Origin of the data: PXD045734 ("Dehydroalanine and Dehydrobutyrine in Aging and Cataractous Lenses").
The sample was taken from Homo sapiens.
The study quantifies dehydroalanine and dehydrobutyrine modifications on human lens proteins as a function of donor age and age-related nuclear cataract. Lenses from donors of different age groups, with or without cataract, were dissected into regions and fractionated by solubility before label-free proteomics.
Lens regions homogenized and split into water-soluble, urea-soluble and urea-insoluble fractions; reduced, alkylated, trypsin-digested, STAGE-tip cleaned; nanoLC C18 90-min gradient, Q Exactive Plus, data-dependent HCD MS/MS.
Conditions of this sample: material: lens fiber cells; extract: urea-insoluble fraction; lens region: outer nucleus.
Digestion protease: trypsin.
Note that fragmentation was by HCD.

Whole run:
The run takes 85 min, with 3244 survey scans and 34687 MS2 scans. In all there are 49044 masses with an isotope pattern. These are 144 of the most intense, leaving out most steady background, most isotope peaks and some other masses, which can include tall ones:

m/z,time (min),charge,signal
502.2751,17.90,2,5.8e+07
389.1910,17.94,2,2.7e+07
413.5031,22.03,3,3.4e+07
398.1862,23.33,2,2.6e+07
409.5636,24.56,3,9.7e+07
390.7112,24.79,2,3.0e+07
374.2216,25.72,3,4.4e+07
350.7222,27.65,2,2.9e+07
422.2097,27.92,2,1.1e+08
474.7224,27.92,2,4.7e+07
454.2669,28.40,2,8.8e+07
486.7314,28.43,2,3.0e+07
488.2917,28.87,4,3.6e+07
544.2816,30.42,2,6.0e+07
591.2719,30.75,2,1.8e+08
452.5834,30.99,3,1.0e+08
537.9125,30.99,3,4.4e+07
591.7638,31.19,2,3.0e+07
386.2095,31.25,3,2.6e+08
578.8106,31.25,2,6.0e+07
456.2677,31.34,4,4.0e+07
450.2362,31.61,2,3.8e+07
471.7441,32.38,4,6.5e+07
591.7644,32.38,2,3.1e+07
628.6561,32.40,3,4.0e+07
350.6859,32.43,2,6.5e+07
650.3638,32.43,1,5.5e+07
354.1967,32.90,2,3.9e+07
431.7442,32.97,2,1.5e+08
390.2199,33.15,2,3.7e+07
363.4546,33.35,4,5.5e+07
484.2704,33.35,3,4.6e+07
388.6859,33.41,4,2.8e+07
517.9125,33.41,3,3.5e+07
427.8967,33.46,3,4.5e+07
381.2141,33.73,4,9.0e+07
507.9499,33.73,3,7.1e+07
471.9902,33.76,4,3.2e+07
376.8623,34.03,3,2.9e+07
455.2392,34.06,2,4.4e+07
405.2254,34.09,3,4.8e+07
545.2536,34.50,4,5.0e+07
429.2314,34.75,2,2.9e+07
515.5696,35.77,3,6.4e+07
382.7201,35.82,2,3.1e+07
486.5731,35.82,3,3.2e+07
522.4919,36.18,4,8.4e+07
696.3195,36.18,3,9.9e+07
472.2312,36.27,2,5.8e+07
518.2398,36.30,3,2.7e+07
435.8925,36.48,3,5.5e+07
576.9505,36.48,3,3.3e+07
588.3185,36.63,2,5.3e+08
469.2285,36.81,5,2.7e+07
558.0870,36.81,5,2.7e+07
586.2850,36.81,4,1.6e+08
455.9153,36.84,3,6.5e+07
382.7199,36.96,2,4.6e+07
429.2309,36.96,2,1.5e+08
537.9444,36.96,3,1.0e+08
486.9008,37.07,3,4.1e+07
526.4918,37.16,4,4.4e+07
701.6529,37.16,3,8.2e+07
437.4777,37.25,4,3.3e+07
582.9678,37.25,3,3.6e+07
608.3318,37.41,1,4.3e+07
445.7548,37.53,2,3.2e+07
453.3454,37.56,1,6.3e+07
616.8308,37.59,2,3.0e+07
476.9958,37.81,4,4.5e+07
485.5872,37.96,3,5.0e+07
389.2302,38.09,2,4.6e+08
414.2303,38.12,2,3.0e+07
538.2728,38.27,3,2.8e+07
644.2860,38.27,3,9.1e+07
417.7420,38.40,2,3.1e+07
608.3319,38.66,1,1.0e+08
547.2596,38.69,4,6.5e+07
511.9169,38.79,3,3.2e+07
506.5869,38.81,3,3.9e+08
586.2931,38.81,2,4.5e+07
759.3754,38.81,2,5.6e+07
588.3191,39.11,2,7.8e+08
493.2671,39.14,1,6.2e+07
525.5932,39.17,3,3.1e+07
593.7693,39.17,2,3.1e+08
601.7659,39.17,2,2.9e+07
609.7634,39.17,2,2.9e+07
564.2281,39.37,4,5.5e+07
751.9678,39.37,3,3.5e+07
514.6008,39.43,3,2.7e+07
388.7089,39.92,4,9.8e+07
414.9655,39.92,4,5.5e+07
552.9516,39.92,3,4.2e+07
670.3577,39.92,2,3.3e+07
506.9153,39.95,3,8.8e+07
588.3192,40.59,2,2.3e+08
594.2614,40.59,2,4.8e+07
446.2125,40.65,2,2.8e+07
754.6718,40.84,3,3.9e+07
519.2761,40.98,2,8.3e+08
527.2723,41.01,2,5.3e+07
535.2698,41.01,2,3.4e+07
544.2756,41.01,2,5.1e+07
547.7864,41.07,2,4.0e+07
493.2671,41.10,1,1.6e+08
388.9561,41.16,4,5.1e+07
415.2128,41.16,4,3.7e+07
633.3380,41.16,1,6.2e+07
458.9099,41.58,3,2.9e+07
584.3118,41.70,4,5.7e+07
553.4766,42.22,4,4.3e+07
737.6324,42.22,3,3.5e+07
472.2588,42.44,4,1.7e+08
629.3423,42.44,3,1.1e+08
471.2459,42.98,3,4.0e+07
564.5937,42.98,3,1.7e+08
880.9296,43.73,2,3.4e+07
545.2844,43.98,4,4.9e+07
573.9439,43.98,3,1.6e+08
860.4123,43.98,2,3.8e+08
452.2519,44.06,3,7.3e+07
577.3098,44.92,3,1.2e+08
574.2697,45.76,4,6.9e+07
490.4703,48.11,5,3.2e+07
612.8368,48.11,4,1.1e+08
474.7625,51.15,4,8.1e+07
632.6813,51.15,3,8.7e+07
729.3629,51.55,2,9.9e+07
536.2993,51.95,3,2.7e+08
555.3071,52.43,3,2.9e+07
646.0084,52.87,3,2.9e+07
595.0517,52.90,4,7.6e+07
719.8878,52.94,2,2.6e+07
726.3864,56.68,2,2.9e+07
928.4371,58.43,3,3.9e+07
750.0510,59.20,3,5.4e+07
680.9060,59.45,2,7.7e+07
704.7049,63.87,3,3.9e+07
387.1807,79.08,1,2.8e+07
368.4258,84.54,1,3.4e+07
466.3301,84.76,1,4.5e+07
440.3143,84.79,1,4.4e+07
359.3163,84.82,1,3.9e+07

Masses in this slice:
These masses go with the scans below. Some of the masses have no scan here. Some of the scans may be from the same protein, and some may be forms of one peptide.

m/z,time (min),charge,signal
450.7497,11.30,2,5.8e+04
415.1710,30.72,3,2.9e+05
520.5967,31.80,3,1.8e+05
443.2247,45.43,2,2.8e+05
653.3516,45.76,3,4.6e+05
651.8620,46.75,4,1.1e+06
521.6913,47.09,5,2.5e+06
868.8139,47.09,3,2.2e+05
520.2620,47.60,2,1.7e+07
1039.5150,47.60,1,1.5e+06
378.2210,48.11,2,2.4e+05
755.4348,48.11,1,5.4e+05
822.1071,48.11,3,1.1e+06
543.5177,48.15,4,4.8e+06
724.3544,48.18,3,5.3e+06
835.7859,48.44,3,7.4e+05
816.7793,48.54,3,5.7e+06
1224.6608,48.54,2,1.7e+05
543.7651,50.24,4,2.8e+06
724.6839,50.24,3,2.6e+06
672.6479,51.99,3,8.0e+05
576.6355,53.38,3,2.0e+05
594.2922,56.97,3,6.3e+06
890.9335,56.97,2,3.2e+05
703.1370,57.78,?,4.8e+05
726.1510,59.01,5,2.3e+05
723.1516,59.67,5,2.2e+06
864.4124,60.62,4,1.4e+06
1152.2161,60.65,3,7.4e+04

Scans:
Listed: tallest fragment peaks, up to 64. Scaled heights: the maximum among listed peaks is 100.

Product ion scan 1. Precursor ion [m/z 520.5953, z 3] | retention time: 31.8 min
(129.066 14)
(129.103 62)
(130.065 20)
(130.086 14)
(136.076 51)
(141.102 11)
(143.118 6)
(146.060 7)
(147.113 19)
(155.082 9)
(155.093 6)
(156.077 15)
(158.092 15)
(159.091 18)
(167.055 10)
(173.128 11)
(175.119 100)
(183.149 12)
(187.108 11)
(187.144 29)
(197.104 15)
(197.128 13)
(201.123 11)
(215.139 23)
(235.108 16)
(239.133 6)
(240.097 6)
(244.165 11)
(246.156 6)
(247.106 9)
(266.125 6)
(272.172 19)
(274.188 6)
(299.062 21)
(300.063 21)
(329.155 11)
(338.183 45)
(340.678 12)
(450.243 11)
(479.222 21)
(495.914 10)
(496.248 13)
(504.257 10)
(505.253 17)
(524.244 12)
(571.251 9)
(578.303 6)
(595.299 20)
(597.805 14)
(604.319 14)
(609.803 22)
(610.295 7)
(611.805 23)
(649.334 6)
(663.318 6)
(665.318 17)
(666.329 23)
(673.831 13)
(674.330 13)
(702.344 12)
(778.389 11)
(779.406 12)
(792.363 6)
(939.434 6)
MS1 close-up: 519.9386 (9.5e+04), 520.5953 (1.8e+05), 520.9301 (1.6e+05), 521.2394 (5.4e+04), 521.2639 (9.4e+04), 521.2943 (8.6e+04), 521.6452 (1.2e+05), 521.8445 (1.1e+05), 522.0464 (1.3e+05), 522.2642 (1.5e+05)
Sequences that fit:
#1 GRQYVFERGEYR - almost certain, 99%
Protein: Beta-crystallin B3 (CRYBB3, P26998)
Fragment matches: y1 175.119, y2 338.183, y4 524.244, y5^2+ 340.678, y9^2+ 609.803, y10^2+ 673.831, b4 505.253, b5 604.319, b10^2+ 611.805, y1-NH3 158.092, y5-NH3 663.318, y6-NH3 792.363, y7-NH3 939.434, y10-NH3^2+ 665.318, b2-NH3 197.104, imm(Y) 136.076, y10^2+ iso1 674.330

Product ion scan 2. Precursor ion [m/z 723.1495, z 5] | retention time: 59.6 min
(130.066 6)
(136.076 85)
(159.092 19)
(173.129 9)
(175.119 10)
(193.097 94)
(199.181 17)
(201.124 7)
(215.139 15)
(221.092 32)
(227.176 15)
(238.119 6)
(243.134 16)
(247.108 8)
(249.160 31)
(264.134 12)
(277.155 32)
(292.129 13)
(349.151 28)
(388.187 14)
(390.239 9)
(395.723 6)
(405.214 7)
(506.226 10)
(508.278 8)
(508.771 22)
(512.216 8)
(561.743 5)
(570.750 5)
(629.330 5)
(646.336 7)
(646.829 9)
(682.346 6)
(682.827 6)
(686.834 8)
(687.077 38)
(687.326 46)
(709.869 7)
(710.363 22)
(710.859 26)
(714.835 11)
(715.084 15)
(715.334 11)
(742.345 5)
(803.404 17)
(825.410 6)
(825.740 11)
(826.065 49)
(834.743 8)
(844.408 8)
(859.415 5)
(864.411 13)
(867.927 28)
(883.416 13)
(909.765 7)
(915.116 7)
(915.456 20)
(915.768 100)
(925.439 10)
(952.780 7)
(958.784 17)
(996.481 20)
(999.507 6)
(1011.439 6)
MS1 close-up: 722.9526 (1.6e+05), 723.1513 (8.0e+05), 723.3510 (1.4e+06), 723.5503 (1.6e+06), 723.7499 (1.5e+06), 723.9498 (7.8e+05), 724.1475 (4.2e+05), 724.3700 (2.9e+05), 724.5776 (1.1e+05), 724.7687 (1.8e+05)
Sequences that fit:
#1 GYQYLLEPGDFRHWN(+0.98)EWGAFQPQ(+0.98)MQSLRR - more likely than not, 70%
#2 GYQYLLEPGDFRHWN(+0.98)EWGAFQPQMQ(+0.98)SLRR - less likely, 15%
#3 GYQYLLEPGDFRHWNEWGAFQPQ(+0.98)MQSLRR selected as M+1 - less likely, 5%
Protein: Beta-crystallin B1 (CRYBB1, P53674)
Fragment matches (top candidate): y1 175.119, y6^2+ 395.723, y8^2+ 508.771, y10^2+ 646.336, y12^2+ 710.363, y13^2+ 803.404, y14^2+ 867.927, y15^2+ 925.439, y19^3+ 826.065, y20^3+ 864.411, y21^3+ 883.416, y22^3+ 915.768, y23^3+ 958.784, y24^3+ 996.481, b2 221.092, b3 349.151, b4 512.216, y8-NH3 999.507, y14-NH3^2+ 859.415, a2 193.097, internal SL-CO 173.129, internal LL-CO 199.181, internal SL 201.124, internal LE-CO 215.139, internal LL 227.176, internal LE 243.134, internal YL-CO 249.160, internal YQ-CO 264.134, internal YL 277.155, internal YQ 292.129, internal YLL 390.239, internal QYL 405.214, imm(Y) 136.076, imm(W) 159.092, y12^2+ iso1 710.859

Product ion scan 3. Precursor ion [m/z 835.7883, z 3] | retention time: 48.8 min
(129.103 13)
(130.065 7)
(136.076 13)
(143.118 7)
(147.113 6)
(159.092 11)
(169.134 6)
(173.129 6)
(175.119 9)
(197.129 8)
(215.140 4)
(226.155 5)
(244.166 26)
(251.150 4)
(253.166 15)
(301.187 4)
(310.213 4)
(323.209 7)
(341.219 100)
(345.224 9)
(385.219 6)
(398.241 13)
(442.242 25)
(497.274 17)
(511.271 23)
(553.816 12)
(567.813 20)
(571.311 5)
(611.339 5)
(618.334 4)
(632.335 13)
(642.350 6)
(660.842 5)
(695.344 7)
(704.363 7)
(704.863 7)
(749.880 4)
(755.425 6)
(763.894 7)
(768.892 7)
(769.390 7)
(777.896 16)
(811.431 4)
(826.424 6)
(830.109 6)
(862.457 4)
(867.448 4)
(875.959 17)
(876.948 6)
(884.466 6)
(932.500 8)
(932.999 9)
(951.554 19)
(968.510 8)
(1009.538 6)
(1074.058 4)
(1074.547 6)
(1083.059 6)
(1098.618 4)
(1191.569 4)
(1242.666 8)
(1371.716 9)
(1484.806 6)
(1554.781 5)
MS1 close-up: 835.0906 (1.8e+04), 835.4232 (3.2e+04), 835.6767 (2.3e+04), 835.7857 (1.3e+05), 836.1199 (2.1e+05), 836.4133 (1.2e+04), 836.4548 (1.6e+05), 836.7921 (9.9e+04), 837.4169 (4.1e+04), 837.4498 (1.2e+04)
Sequences that fit:
#1 LRDK(+57.02)QWHLEGSFPVLATEPPK - about even, 55%
#2 LRD(+57.02)KQWHLEGSFPVLATEPPK - less likely, 10%
#3 (+57.02)-LRDKQWHLEGSFPVLATEPPK - less likely, 5%
Same sequence; the site is what is uncertain.
Protein: Beta-crystallin B1 (CRYBB1, P53674), if the peptide is right
Fragment matches (top candidate): y1 147.113, y2 244.166, y3 341.219, y5 571.311, y6 642.350, y7 755.425, y9 951.554, y10 1098.618, y12 1242.666, y13 1371.716, y14 1484.806, y15^2+ 811.431, y17^2+ 968.510, b3 385.219, b6 884.466, b7^2+ 511.271, b8^2+ 567.813, b9^2+ 632.335, b10^2+ 660.842, b11^2+ 704.363, b12 1554.781, b12^2+ 777.896, b13^2+ 826.424, b14^2+ 875.959, b15^2+ 932.500, b18^2+ 1083.059, y1-H2O 129.103, y2-H2O 226.155, y3-H2O 323.209, b2-NH3 253.166, b6-NH3 867.448, b11-H2O^2+ 695.344, b12-H2O^2+ 768.892, b12-NH3^2+ 769.390, b17-H2O^2+ 1009.538, b18-H2O^2+ 1074.058, b18-NH3^2+ 1074.547, precursor-NH3^3+ 830.109, internal PV-CO 169.134, internal PV 197.129, internal HL 251.150, internal PVL 310.213, internal PVLATE 611.339, imm(W) 159.092, b11^2+ iso1 704.863, b15^2+ iso1 932.999

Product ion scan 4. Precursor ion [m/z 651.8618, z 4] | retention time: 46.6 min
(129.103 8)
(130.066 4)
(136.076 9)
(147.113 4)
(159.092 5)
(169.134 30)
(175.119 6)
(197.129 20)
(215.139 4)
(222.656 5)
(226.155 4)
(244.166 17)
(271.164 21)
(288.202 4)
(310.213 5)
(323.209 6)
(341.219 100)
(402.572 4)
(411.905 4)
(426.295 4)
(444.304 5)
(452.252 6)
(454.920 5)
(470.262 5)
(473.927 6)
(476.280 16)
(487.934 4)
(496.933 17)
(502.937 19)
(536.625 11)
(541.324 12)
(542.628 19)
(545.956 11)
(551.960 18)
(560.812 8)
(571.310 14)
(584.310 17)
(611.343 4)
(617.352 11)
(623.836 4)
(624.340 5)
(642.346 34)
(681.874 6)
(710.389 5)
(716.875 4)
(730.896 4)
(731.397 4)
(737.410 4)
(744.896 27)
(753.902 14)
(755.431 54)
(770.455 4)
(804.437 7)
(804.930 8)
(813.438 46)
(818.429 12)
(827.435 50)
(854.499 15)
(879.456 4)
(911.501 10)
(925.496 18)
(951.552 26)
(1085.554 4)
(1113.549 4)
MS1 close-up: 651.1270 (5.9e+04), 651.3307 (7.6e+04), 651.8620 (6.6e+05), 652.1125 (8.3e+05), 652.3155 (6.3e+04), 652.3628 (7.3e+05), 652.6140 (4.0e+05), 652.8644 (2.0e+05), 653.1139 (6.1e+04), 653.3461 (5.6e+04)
Sequences that fit:
#1 RLRDKQWHLEGSFPVLATEPPK - almost certain, 99%
Protein: Beta-crystallin B1 (CRYBB1, P53674)
Fragment matches: y1 147.113, y2 244.166, y3 341.219, y4 470.262, y5 571.310, y6 642.346, y7 755.431, y8 854.499, y9 951.552, y9^2+ 476.280, b3 426.295, b4 541.324, b4^2+ 271.164, b8^2+ 560.812, b9^2+ 617.352, b9^3+ 411.905, b10^2+ 681.874, b10^3+ 454.920, b11^2+ 710.389, b11^3+ 473.927, b12^2+ 753.902, b12^3+ 502.937, b13^2+ 827.435, b13^3+ 551.960, b14^3+ 584.310, b15^2+ 925.496, y1-H2O 129.103, y2-H2O 226.155, y3-H2O 323.209, y4-H2O 452.252, y6-H2O 624.340, b12-H2O^2+ 744.896, b13-H2O^2+ 818.429, internal PV-CO 169.134, internal PV 197.129, internal PVL 310.213, internal PVLATE 611.343, imm(W) 159.092

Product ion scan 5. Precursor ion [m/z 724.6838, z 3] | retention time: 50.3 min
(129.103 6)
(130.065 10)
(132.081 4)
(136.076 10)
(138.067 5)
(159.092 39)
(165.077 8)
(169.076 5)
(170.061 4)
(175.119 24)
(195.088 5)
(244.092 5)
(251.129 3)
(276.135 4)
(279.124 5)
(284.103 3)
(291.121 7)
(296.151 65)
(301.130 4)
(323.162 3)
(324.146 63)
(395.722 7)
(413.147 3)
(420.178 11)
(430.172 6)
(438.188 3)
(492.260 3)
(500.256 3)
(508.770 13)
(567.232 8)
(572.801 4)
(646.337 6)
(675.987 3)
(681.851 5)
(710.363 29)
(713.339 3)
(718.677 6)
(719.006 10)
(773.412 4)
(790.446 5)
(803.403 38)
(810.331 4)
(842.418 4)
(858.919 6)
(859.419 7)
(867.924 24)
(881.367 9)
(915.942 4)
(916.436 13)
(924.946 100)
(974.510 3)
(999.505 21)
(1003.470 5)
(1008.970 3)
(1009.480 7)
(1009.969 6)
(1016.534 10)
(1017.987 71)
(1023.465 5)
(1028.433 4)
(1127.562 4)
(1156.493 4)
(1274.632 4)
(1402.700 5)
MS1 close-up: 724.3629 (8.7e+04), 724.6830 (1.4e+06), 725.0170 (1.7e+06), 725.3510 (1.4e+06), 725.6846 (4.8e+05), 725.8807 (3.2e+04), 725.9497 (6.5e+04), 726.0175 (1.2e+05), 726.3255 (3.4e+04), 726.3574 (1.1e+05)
Sequences that fit:
#1 HWNEWGAFQPQ(+0.98)MQSLRR - highly likely, 95%
Protein: Beta-crystallin B1 (CRYBB1, P53674)
Fragment matches: y1 175.119, y6^2+ 395.722, y8 1016.534, y8^2+ 508.770, y9^2+ 572.801, y10^2+ 646.337, y11^2+ 681.851, y12^2+ 710.363, y13^2+ 803.403, y14^2+ 867.924, y15^2+ 924.946, y16^2+ 1017.987, b2 324.146, b3 438.188, b4 567.232, b6 810.331, b7 881.367, b8 1028.433, b9 1156.493, y6-NH3 773.412, y8-NH3 999.505, y8-NH3^2+ 500.256, y9-NH3 1127.562, y10-NH3 1274.632, y12-NH3 1402.700, y14-H2O^2+ 858.919, y14-NH3^2+ 859.419, y15-H2O^2+ 915.942, y15-NH3^2+ 916.436, y16-H2O^2+ 1008.970, y16-NH3^2+ 1009.480, b3-H2O 420.178, a2 296.151, precursor-H2O^3+ 718.677, precursor-NH3^3+ 719.006, internal NE 244.092, internal FQ 276.135, internal WN 301.130, internal WNE 430.172, imm(W) 159.092

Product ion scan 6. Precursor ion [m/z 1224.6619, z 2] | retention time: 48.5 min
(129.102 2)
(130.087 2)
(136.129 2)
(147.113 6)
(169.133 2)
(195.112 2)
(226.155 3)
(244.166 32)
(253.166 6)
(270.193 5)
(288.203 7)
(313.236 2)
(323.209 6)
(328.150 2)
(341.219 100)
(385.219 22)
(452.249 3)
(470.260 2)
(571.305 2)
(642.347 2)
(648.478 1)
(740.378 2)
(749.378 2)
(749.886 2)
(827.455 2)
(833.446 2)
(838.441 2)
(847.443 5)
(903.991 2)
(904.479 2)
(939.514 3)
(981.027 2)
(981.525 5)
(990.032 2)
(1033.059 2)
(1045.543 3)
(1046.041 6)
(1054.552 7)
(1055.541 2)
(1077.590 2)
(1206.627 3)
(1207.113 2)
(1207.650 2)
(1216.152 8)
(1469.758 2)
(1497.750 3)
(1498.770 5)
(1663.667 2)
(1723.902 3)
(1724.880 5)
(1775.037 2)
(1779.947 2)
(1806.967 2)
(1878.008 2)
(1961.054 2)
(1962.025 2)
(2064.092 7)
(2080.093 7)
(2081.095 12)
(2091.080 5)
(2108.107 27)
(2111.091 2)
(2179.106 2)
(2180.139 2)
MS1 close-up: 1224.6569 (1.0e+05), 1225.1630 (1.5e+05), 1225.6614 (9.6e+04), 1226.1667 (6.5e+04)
Against scan 4, this peptide measures about 156.11 Da lighter. The peaks in common include that scan's y1, y2, y3, y4, y5 and y6. Shifted by that mass, divided by the ion's charge: scan 4's b3 to 270.193 (b2 here), b4 to 385.219 (b3 here), b13^2+ to 749.378 (b12^2+ here), b15^2+ to 847.443 (b14^2+ here).
Sequences that fit:
#1 LRDKQWHLEGSFPVLATEPPK - almost certain, 99%
Protein: Beta-crystallin B1 (CRYBB1, P53674)
Fragment matches: y1 147.113, y2 244.166, y3 341.219, y4 470.260, y5 571.305, y6 642.347, y16^2+ 904.479, y18 2064.092, y19 2179.106, b2 270.193, b3 385.219, b6 827.455, b8 1077.590, b9 1206.627, b12 1497.750, b12^2+ 749.378, b14^2+ 847.443, b15 1806.967, b15^2+ 903.991, b16 1878.008, b16^2+ 939.514, b17^2+ 990.032, b18 2108.107, b18^2+ 1054.552, y1-H2O 129.102, y1-NH3 130.087, y2-H2O 226.155, y3-H2O 323.209, y4-H2O 452.249, b2-NH3 253.166, b12-H2O^2+ 740.378, b14-H2O^2+ 838.441, b17-H2O 1961.054, b17-NH3 1962.025, b17-H2O^2+ 981.027, b17-NH3^2+ 981.525, b18-NH3 2091.080, b18-H2O^2+ 1045.543, b18-NH3^2+ 1046.041, a12 1469.758, a18 2080.093, precursor-NH3^2+ 1216.152, internal PP 195.112, internal TEP 328.150, b12^2+ iso1 749.886, a18 iso1 2081.095

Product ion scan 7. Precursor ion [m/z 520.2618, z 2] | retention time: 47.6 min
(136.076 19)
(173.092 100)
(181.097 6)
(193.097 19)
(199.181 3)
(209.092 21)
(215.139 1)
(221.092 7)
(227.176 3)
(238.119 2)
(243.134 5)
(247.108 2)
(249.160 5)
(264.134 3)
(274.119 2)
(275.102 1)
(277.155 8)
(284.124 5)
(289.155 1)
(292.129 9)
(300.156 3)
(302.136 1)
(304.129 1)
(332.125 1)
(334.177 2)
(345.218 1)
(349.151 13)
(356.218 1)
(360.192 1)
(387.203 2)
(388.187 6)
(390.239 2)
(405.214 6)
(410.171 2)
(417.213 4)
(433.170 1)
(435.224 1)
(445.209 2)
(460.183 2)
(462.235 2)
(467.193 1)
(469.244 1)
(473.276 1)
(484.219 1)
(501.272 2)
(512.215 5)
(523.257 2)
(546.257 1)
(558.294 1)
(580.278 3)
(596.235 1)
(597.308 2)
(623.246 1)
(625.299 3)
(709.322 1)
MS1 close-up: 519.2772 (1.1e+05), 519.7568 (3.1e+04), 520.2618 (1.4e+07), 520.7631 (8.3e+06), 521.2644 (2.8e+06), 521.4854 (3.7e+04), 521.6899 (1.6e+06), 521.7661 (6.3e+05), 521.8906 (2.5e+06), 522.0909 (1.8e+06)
Sequences that fit:
#1 GYQYLLEPG - almost certain, 99%
Protein: Beta-crystallin B1 (CRYBB1, P53674)
Fragment matches: y2 173.092, y3 302.136, b2 221.092, b3 349.151, b4 512.215, b5 625.299, y3-H2O 284.124, b3-NH3 332.125, a2 193.097, a4 484.219, a5 597.308, internal LL-CO 199.181, internal LE-CO 215.139, internal LL 227.176, internal LE 243.134, internal YL-CO 249.160, internal YQ-CO 264.134, internal YL 277.155, internal YQ 292.129, internal LLE 356.218, internal YLL 390.239, internal QYL 405.214, imm(Y) 136.076

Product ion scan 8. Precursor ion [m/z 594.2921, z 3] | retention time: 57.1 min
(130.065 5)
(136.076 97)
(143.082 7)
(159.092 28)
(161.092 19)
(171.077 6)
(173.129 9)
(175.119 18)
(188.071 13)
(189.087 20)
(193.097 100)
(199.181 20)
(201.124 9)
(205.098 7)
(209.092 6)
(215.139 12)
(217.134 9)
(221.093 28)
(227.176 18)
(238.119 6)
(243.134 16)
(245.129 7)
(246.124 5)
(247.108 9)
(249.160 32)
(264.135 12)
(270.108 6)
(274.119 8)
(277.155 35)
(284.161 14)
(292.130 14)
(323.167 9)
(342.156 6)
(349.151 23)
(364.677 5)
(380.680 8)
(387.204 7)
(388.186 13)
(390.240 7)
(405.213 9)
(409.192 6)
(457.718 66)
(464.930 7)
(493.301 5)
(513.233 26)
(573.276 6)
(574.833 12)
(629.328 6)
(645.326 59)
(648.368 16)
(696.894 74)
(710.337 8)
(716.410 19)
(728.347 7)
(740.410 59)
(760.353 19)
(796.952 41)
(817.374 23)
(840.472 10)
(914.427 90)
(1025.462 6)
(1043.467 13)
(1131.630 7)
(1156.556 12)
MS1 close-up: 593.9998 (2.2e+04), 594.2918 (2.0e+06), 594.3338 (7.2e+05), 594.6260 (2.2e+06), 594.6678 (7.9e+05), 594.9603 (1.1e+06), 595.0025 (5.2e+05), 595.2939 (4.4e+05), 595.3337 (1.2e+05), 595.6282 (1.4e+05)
Against scan 7, this peptide measures about 741.35 Da heavier. Recurring here: scan 7's b2 and b3. Shifted by that mass: that scan's y2 to 914.427 (y7 here), y3 to 1043.467 (y8 here).
Sequences that fit:
#1 GYQYLLEPGDFRHW - almost certain, 99%
Protein: Beta-crystallin B1 (CRYBB1, P53674)
Fragment matches: y1 205.098, y2 342.156, y4 645.326, y4^2+ 323.167, y5 760.353, y5^2+ 380.680, y6 817.374, y6^2+ 409.192, y7 914.427, y7^2+ 457.718, y8 1043.467, y9 1156.556, b2 221.093, b3 349.151, y8-H2O 1025.462, y8-H2O^2+ 513.233, a2 193.097, internal LL-CO 199.181, internal LE-CO 215.139, internal LL 227.176, internal LE 243.134, internal YL-CO 249.160, internal YQ-CO 264.135, internal PGD 270.108, internal YL 277.155, internal YQ 292.130, internal YLL 390.240, internal QYL 405.213, internal PGDFR 573.276, internal PGDFRH 710.337, imm(Y) 136.076, imm(W) 159.092

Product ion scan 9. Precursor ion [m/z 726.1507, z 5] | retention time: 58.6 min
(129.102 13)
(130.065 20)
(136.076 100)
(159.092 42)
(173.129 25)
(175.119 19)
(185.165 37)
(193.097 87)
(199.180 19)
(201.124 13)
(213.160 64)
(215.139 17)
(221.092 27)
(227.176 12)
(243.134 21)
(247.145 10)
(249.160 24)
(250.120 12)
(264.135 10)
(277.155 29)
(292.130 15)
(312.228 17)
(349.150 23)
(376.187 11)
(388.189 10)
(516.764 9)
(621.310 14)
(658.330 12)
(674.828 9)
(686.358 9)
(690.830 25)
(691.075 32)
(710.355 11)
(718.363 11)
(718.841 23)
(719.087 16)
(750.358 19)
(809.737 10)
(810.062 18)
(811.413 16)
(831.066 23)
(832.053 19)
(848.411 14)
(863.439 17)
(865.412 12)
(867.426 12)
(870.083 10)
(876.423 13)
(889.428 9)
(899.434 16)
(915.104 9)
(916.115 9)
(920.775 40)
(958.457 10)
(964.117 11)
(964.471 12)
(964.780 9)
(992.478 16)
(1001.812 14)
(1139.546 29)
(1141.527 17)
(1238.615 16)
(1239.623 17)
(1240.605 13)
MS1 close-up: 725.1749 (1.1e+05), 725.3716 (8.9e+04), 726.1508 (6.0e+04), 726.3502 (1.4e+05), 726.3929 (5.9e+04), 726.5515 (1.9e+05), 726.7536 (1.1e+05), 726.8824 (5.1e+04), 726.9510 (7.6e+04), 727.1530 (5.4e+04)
Sequences that fit:
#1 GYQYLLEPGDFRHWNEWGAFQPQ(+0.98)M(+15.99)QSLRR - about even, 40%
#2 GYQYLLEPGDFRHWNEWGAFQPQM(+15.99)Q(+0.98)SLRR - less likely, 35%
#3 GYQYLLEPGDFRHWNEWGAFQP(+15.99)Q(+0.98)MQSLRR - less likely, 5%
Same sequence; the site is what is uncertain.
Protein: Beta-crystallin B1 (CRYBB1, P53674), if the peptide is right
Fragment matches (top candidate): y1 175.119, y8^2+ 516.764, y12^2+ 718.363, y13^2+ 811.413, y19^3+ 831.066, y22^3+ 920.775, b2 221.092, b3 349.150, b7 867.426, b8 964.471, b18^3+ 750.358, y12-CH4SO^2+ 686.358, a2 193.097, imm(Y) 136.076, imm(W) 159.092

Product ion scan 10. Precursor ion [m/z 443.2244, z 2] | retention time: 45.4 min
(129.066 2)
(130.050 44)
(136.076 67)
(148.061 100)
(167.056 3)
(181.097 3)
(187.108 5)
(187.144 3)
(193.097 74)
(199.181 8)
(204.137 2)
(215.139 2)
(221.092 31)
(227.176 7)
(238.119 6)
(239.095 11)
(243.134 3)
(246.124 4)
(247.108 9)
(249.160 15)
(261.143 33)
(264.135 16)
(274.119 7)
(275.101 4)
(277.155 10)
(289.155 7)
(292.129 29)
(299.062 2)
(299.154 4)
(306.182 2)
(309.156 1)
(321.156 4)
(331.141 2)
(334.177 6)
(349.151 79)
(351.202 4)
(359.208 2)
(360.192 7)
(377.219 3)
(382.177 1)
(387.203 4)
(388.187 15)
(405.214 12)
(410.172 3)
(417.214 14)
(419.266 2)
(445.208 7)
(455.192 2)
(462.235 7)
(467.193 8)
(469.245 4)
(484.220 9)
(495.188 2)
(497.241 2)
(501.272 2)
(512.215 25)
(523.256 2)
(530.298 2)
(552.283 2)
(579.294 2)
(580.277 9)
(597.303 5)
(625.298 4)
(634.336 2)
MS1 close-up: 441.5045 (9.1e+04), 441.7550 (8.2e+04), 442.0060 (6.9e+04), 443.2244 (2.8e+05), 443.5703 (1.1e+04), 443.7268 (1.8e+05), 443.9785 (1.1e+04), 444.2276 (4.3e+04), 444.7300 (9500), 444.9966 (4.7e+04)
Sequences that fit:
#1 GYQYLLE - about even, 45%
#2 GYQYILE - about even, 45%
These differ only by I and L, which have the same mass.
Protein: Beta-crystallin B1 (CRYBB1, P53674) (or a close relative)
Fragment matches (top candidate): y1 148.061, y2 261.143, b2 221.092, b3 349.151, b4 512.215, b5 625.298, y1-H2O 130.050, y2-H2O 243.134, b3-H2O 331.141, b4-NH3 495.188, a2 193.097, a3 321.156, a4 484.220, a5 597.303, internal LL-CO 199.181, internal LL 227.176, internal YL-CO 249.160, internal YQ-CO 264.135, internal YL 277.155, internal YQ 292.129, internal QYL 405.214, internal YQY 455.192, imm(Y) 136.076

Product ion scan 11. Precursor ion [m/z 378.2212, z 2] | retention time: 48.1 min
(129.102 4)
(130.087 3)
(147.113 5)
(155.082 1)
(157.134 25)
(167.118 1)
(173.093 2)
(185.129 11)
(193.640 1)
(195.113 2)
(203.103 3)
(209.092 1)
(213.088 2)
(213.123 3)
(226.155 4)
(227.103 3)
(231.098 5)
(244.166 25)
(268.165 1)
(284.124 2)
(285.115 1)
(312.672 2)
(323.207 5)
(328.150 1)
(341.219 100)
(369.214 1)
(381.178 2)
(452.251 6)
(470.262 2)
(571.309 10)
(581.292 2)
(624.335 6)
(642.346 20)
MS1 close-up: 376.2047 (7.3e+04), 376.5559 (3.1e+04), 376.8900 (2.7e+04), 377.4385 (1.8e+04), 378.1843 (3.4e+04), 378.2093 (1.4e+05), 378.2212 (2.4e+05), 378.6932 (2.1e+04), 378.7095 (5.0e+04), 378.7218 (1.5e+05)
Compared with scan 6, this peptide measures about 1692.88 Da lighter. The peaks in common include that scan's y1, y2, y3, y4, y5 and y6. Moved by the same mass: scan 6's b16 to 185.129 (b2 here).
Sequences that fit:
#1 LATEPPK - almost certain, 99%
Protein: Beta-crystallin B1 (CRYBB1, P53674)
Fragment matches: y1 147.113, y2 244.166, y3 341.219, y4 470.262, y5 571.309, y6 642.346, b2 185.129, y1-H2O 129.102, y1-NH3 130.087, y2-H2O 226.155, y3-H2O 323.207, y4-H2O 452.251, y6-H2O 624.335, y6-H2O^2+ 312.672, b2-H2O 167.118, b3-H2O 268.165, a2 157.134, precursor-H2O^2+ 369.214, internal AT-H2O 155.082, internal AT 173.093, internal PP 195.113, internal TE-CO 203.103, internal EP-H2O 209.092, internal TE-H2O 213.088, internal EP 227.103, internal TE 231.098, internal TEP 328.150

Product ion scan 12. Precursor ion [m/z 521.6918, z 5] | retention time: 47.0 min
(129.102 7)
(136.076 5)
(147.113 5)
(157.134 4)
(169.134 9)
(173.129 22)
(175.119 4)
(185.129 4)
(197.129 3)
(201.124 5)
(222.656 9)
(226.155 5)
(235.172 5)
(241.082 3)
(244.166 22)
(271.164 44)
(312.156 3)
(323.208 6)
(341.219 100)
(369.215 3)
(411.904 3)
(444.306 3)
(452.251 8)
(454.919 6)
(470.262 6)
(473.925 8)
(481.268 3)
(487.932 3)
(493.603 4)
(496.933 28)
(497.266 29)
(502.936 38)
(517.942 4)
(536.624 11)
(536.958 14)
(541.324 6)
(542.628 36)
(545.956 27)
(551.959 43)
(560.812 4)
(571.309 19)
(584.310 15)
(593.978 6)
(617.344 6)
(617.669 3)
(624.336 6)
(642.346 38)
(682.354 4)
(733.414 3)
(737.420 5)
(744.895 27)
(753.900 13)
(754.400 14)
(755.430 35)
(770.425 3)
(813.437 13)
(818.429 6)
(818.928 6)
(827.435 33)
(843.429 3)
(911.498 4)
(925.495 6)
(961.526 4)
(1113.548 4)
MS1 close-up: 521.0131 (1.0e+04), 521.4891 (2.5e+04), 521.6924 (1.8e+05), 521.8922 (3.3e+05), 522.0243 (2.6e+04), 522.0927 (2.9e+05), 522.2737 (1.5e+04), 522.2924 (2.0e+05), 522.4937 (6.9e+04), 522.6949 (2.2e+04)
Same neutral mass as scan 4, at another charge and at about the same time. Recurring here: that scan's b15^2+, y1, y2, y3, y4, y5, y6 and y7.
Sequences that fit:
#1 RLRDKQWHLEGSFPVLATEPPK - almost certain, 99%
Protein: Beta-crystallin B1 (CRYBB1, P53674)
Fragment matches: y1 147.113, y2 244.166, y3 341.219, y4 470.262, y5 571.309, y6 642.346, y7 755.430, b4 541.324, b4^2+ 271.164, b8^2+ 560.812, b9^3+ 411.904, b10^3+ 454.919, b11^3+ 473.925, b12^2+ 753.900, b12^3+ 502.936, b13^2+ 827.435, b13^3+ 551.959, b14^3+ 584.310, b15^2+ 925.495, y1-H2O 129.102, y2-H2O 226.155, y3-H2O 323.208, y4-H2O 452.251, y6-H2O 624.336, y7-H2O 737.420, y7-H2O^2+ 369.215, b12-H2O^2+ 744.895, b13-H2O^2+ 818.429, b13-NH3^2+ 818.928, internal LA-CO 157.134, internal PV-CO 169.134, internal LA 185.129, internal PV 197.129, b12^2+ iso1 754.400

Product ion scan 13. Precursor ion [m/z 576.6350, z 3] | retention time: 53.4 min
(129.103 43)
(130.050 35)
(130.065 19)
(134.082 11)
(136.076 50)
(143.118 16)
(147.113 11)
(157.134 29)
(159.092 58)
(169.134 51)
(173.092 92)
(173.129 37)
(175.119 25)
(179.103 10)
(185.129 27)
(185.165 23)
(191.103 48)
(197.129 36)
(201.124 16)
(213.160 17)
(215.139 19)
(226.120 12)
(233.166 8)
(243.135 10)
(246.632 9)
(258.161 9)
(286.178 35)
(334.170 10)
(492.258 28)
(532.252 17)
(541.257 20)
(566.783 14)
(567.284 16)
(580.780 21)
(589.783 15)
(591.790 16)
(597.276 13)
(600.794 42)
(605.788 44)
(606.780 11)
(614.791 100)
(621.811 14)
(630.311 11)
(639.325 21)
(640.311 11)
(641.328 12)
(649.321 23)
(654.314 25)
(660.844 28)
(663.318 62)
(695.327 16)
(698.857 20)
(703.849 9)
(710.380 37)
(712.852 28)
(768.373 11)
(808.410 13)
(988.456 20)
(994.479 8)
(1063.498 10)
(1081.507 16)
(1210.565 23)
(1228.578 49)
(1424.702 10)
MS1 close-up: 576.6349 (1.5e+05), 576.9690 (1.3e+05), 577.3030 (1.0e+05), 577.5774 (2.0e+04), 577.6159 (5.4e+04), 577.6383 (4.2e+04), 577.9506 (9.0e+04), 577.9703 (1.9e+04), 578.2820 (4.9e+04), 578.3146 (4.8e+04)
Sequences that fit:
#1 DKQWHLEGSFPVLAT - almost certain, 99%
Protein: Beta-crystallin B1 (CRYBB1, P53674)
Fragment matches: y2 191.103, b5 695.327, b6 808.410, b8 994.479, b9 1081.507, b9^2+ 541.257, b10 1228.578, b10^2+ 614.791, b11^2+ 663.318, b12 1424.702, b12^2+ 712.852, y2-H2O 173.092, y3-H2O 286.178, b2-H2O 226.120, b9-H2O 1063.498, b9-H2O^2+ 532.252, b10-H2O 1210.565, b10-H2O^2+ 605.788, b11-H2O^2+ 654.314, b12-H2O^2+ 703.849, internal LA-CO 157.134, internal PV-CO 169.134, internal LA 185.129, internal VL-CO 185.165, internal PV 197.129, internal VL 213.160, internal LE-CO 215.139, internal LE 243.135, imm(W) 159.092

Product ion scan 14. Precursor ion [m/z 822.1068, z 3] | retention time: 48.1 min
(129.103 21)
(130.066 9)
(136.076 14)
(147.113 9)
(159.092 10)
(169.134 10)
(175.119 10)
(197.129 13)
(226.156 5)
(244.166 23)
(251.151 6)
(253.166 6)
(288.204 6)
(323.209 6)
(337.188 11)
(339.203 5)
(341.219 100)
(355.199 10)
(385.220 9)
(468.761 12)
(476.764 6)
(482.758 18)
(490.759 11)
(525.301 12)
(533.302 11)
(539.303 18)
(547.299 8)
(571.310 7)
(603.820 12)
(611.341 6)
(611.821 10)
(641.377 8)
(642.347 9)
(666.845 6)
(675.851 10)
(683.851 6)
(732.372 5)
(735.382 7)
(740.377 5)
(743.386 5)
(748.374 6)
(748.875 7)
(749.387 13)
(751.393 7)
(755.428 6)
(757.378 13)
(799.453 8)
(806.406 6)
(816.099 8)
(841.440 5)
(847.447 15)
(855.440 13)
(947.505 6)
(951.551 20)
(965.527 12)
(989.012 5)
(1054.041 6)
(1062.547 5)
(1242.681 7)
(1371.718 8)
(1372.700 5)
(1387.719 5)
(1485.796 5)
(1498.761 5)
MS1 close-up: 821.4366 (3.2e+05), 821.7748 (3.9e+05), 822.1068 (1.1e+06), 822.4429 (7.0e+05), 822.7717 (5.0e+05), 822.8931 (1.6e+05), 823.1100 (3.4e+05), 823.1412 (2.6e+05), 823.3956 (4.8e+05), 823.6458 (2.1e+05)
Sequences that fit:
#1 LRDKQWH(+15.99)LEGSFPVLATEPPK - less likely, 35%
#2 LRDKQW(+15.99)HLEGSFPVLATEPPK - less likely, 35%
Same sequence; the site is what is uncertain.
Protein: Beta-crystallin B1 (CRYBB1, P53674), if the peptide is right
Fragment matches (top candidate): y1 147.113, y2 244.166, y3 341.219, y5 571.310, y6 642.347, y7 755.428, y9 951.551, y12 1242.681, y13 1371.718, y19^3+ 732.372, b3 385.220, b5 641.377, b7^2+ 490.759, b8^2+ 547.299, b9^2+ 611.821, b11^2+ 683.851, b12^2+ 757.378, b14^2+ 855.440, b16^2+ 947.505, b18^2+ 1062.547, y1-H2O 129.103, y2-H2O 226.156, y3-H2O 323.209, b2-NH3 253.166, b12-H2O^2+ 748.374, b12-NH3^2+ 748.875, b17-H2O^2+ 989.012, b18-NH3^2+ 1054.041, precursor-H2O^3+ 816.099, internal PV-CO 169.134, internal PV 197.129, internal PVLATE 611.341, imm(W) 159.092

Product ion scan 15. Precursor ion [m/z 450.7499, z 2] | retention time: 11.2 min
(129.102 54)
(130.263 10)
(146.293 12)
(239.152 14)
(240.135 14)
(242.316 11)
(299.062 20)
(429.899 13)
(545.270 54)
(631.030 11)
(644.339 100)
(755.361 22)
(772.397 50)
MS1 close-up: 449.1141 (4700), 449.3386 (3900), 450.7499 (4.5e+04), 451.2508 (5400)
Sequences that fit:
#1 KQVSGPER - highly likely, 90%
Protein: Alpha-crystallin B chain (CRYAB, P02511)
Fragment matches: y5 545.270, y6 644.339, y7 772.397, y7-NH3 755.361, b2-H2O 239.152, b2-NH3 240.135

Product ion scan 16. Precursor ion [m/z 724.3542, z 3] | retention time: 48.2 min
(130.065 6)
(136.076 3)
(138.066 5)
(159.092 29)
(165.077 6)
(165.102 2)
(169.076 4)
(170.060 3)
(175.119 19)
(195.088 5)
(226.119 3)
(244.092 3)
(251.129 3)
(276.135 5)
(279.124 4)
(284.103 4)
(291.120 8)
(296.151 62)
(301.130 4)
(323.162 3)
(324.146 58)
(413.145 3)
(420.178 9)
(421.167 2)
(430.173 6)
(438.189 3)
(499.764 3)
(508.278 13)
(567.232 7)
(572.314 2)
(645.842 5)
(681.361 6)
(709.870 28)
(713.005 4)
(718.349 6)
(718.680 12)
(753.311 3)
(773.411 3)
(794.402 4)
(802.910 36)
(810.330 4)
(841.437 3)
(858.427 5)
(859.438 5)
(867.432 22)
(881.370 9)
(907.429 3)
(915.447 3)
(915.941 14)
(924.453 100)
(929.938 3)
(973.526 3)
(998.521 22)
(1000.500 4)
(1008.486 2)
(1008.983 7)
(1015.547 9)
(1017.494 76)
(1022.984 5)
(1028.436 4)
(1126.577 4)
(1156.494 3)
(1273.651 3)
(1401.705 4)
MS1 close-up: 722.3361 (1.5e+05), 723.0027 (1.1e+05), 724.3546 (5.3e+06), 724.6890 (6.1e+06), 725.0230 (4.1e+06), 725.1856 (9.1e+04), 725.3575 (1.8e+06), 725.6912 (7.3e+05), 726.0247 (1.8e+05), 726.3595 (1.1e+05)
Compared with scan 5, this peptide measures about 0.99 Da lighter. Shared peaks include that scan's b2, b3, b4, b6, b7, b8, b9 and y1. Shifted by that mass, divided by the ion's charge: that scan's y8 to 1015.547, y8^2+ to 508.278, y10^2+ to 645.842, y11^2+ to 681.361, y12^2+ to 709.870.
Sequences that fit:
#1 HWNEWGAFQPQMQSLRR - almost certain, 99%
Protein: Beta-crystallin B1 (CRYBB1, P53674)
Fragment matches: y1 175.119, y8 1015.547, y8^2+ 508.278, y10^2+ 645.842, y11^2+ 681.361, y12^2+ 709.870, y13^2+ 802.910, y14^2+ 867.432, y15^2+ 924.453, y16^2+ 1017.494, b2 324.146, b3 438.189, b4 567.232, b5 753.311, b6 810.330, b7 881.370, b8 1028.436, b9 1156.494, y6-NH3 773.411, y8-NH3 998.521, y8-NH3^2+ 499.764, y9-NH3 1126.577, y10-NH3 1273.651, y12-NH3 1401.705, y13-NH3^2+ 794.402, y14-H2O^2+ 858.427, y15-H2O^2+ 915.447, y15-NH3^2+ 915.941, y16-H2O^2+ 1008.486, y16-NH3^2+ 1008.983, b3-H2O 420.178, b3-NH3 421.167, a2 296.151, precursor-H2O^3+ 718.349, precursor-NH3^3+ 718.680, internal QP 226.119, internal NE 244.092, internal FQ 276.135, internal WN 301.130, internal WNE 430.173, imm(W) 159.092

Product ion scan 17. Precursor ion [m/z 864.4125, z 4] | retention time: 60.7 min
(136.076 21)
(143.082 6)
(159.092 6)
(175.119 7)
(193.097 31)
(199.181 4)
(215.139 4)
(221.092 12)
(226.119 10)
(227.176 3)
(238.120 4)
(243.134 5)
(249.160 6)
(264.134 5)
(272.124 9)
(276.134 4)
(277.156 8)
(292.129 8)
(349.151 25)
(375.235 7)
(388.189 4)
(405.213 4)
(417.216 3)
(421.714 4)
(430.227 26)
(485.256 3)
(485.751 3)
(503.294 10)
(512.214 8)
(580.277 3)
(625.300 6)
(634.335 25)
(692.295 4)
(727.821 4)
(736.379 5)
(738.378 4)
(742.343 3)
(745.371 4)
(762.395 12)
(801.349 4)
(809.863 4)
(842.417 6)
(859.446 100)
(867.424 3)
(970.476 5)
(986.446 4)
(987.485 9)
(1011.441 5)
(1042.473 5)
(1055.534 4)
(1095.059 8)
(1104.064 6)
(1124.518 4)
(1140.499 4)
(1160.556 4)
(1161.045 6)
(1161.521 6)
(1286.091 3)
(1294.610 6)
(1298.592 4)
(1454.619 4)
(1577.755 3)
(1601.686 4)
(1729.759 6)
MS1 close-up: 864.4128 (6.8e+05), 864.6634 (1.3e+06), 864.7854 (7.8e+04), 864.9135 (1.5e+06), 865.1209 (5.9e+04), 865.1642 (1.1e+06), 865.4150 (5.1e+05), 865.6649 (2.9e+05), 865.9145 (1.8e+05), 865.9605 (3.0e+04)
Against scan 8, the neutral mass is about 1673.77 Da heavier. The peaks in common include that scan's b2 and b3. Shifted by that mass, divided by the ion's charge: that scan's y7^2+ to 1294.610 (y21^2+ here).
Sequences that fit:
#1 GYQYLLEPGDFRHWN(+0.98)EWGAFQPQMQSLR - highly likely, 85%
Protein: Beta-crystallin B1 (CRYBB1, P53674)
Fragment matches: y1 175.119, y3 375.235, y4 503.294, y5 634.335, y6 762.395, y7 859.446, y7^2+ 430.227, y13 1577.755, y21^2+ 1294.610, b2 221.092, b3 349.151, b4 512.214, b5 625.300, b6 738.378, b7 867.424, b21^2+ 1298.592, y6-NH3 745.371, y7-NH3 842.417, y7-NH3^2+ 421.714, y8-NH3 970.476, y8-H2O^2+ 485.256, y21-NH3^2+ 1286.091, a2 193.097, internal LL-CO 199.181, internal LE-CO 215.139, internal QP 226.119, internal LL 227.176, internal LE 243.134, internal YL-CO 249.160, internal YQ-CO 264.134, internal FQ 276.134, internal YL 277.156, internal YQ 292.129, internal QYL 405.213, imm(Y) 136.076, imm(W) 159.092

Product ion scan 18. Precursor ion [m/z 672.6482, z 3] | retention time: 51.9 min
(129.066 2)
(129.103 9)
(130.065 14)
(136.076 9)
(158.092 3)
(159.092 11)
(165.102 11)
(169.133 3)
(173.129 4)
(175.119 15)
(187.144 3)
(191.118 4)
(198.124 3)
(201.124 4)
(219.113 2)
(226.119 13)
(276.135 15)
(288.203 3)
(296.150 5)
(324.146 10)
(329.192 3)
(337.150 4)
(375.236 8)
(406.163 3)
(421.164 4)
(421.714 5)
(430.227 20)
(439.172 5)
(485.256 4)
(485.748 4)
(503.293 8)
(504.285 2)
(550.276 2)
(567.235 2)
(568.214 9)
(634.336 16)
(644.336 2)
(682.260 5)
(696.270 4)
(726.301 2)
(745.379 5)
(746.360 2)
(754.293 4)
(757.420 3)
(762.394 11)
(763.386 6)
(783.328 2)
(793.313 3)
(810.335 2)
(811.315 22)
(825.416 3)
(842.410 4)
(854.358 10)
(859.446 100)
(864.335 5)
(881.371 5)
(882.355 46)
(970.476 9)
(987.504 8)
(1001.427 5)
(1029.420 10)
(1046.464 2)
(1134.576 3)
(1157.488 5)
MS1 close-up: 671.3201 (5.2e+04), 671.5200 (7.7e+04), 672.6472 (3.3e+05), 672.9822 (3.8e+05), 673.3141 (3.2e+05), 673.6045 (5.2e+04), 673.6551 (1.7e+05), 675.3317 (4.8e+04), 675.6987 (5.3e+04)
Compared with scan 17, this peptide measures about 1438.70 Da lighter. Shared peaks include that scan's y1, y3, y4, y5, y6, y7 and y7^2+.
Sequences that fit:
#1 HWN(+0.98)EWGAFQPQMQSLR - almost certain, 99%
Protein: Beta-crystallin B1 (CRYBB1, P53674)
Fragment matches: y1 175.119, y2 288.203, y3 375.236, y4 503.293, y5 634.336, y6 762.394, y7 859.446, y7^2+ 430.227, y8 987.504, y9 1134.576, b2 324.146, b3 439.172, b4 568.214, b5 754.293, b6 811.315, b6^2+ 406.163, b7 882.355, b8 1029.420, b9 1157.488, y1-NH3 158.092, y7-NH3^2+ 421.714, y8-NH3 970.476, y8-H2O^2+ 485.256, y8-NH3^2+ 485.748, b3-H2O 421.164, b6-H2O 793.313, b7-H2O 864.335, a2 296.150, a5 726.301, a7 854.358, a8 1001.427, internal GA 129.066, internal SL-CO 173.129, internal AF-CO 191.118, internal QP-CO 198.124, internal SL 201.124, internal AF 219.113, internal QP 226.119, internal FQ 276.135, imm(W) 159.092

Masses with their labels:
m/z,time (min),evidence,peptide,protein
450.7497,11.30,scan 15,KQVSGPER,CRYAB
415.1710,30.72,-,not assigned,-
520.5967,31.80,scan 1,GRQYVFERGEYR,CRYBB3
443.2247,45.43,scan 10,GYQYLLE (I or L uncertain),CRYBB1 (or a close relative)
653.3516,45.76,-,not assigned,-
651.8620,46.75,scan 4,RLRDKQWHLEGSFPVLATEPPK,CRYBB1
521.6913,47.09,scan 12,RLRDKQWHLEGSFPVLATEPPK,CRYBB1
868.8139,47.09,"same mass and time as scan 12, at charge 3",RLRDKQWHLEGSFPVLATEPPK,CRYBB1
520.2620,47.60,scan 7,GYQYLLEPG,CRYBB1
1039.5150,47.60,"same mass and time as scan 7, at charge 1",GYQYLLEPG,CRYBB1
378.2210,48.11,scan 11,LATEPPK,CRYBB1
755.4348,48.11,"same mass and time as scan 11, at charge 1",LATEPPK,CRYBB1
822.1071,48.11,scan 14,LRDKQWH(+15.99)LEGSFPVLATEPPK (only a guess),"CRYBB1, if the peptide is right"
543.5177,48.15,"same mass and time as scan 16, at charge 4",HWNEWGAFQPQMQSLRR,CRYBB1
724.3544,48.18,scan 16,HWNEWGAFQPQMQSLRR,CRYBB1
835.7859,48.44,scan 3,LRDK(+57.02)QWHLEGSFPVLATEPPK (uncertain),"CRYBB1, if the peptide is right"
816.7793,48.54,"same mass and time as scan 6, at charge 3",LRDKQWHLEGSFPVLATEPPK,CRYBB1
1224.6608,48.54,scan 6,LRDKQWHLEGSFPVLATEPPK,CRYBB1
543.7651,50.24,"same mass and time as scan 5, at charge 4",HWNEWGAFQPQ(+0.98)MQSLRR,CRYBB1
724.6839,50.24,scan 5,HWNEWGAFQPQ(+0.98)MQSLRR,CRYBB1
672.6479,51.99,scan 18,HWN(+0.98)EWGAFQPQMQSLR,CRYBB1
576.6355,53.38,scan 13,DKQWHLEGSFPVLAT,CRYBB1
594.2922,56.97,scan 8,GYQYLLEPGDFRHW,CRYBB1
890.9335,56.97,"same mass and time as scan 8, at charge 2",GYQYLLEPGDFRHW,CRYBB1
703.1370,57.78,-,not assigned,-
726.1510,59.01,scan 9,GYQYLLEPGDFRHWNEWGAFQPQ(+0.98)M(+15.99)QSLRR (only a guess),"CRYBB1, if the peptide is right"
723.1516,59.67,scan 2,GYQYLLEPGDFRHWN(+0.98)EWGAFQPQ(+0.98)MQSLRR (modification uncertain),CRYBB1
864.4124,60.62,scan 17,GYQYLLEPGDFRHWN(+0.98)EWGAFQPQMQSLR,CRYBB1
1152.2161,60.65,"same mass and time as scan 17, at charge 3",GYQYLLEPGDFRHWN(+0.98)EWGAFQPQMQSLR,CRYBB1

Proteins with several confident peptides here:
- Scans 2, 4, 5, 6, 7, 8, 10, 11, 12, 13, 16, 17 and 18: 11 peptides of Beta-crystallin B1 (CRYBB1, P53674). These scans cover residues 203-252 of its 252 residues. 1 of the peptides could also come from a close relative. Scans 3, 9 and 14 may belong here too.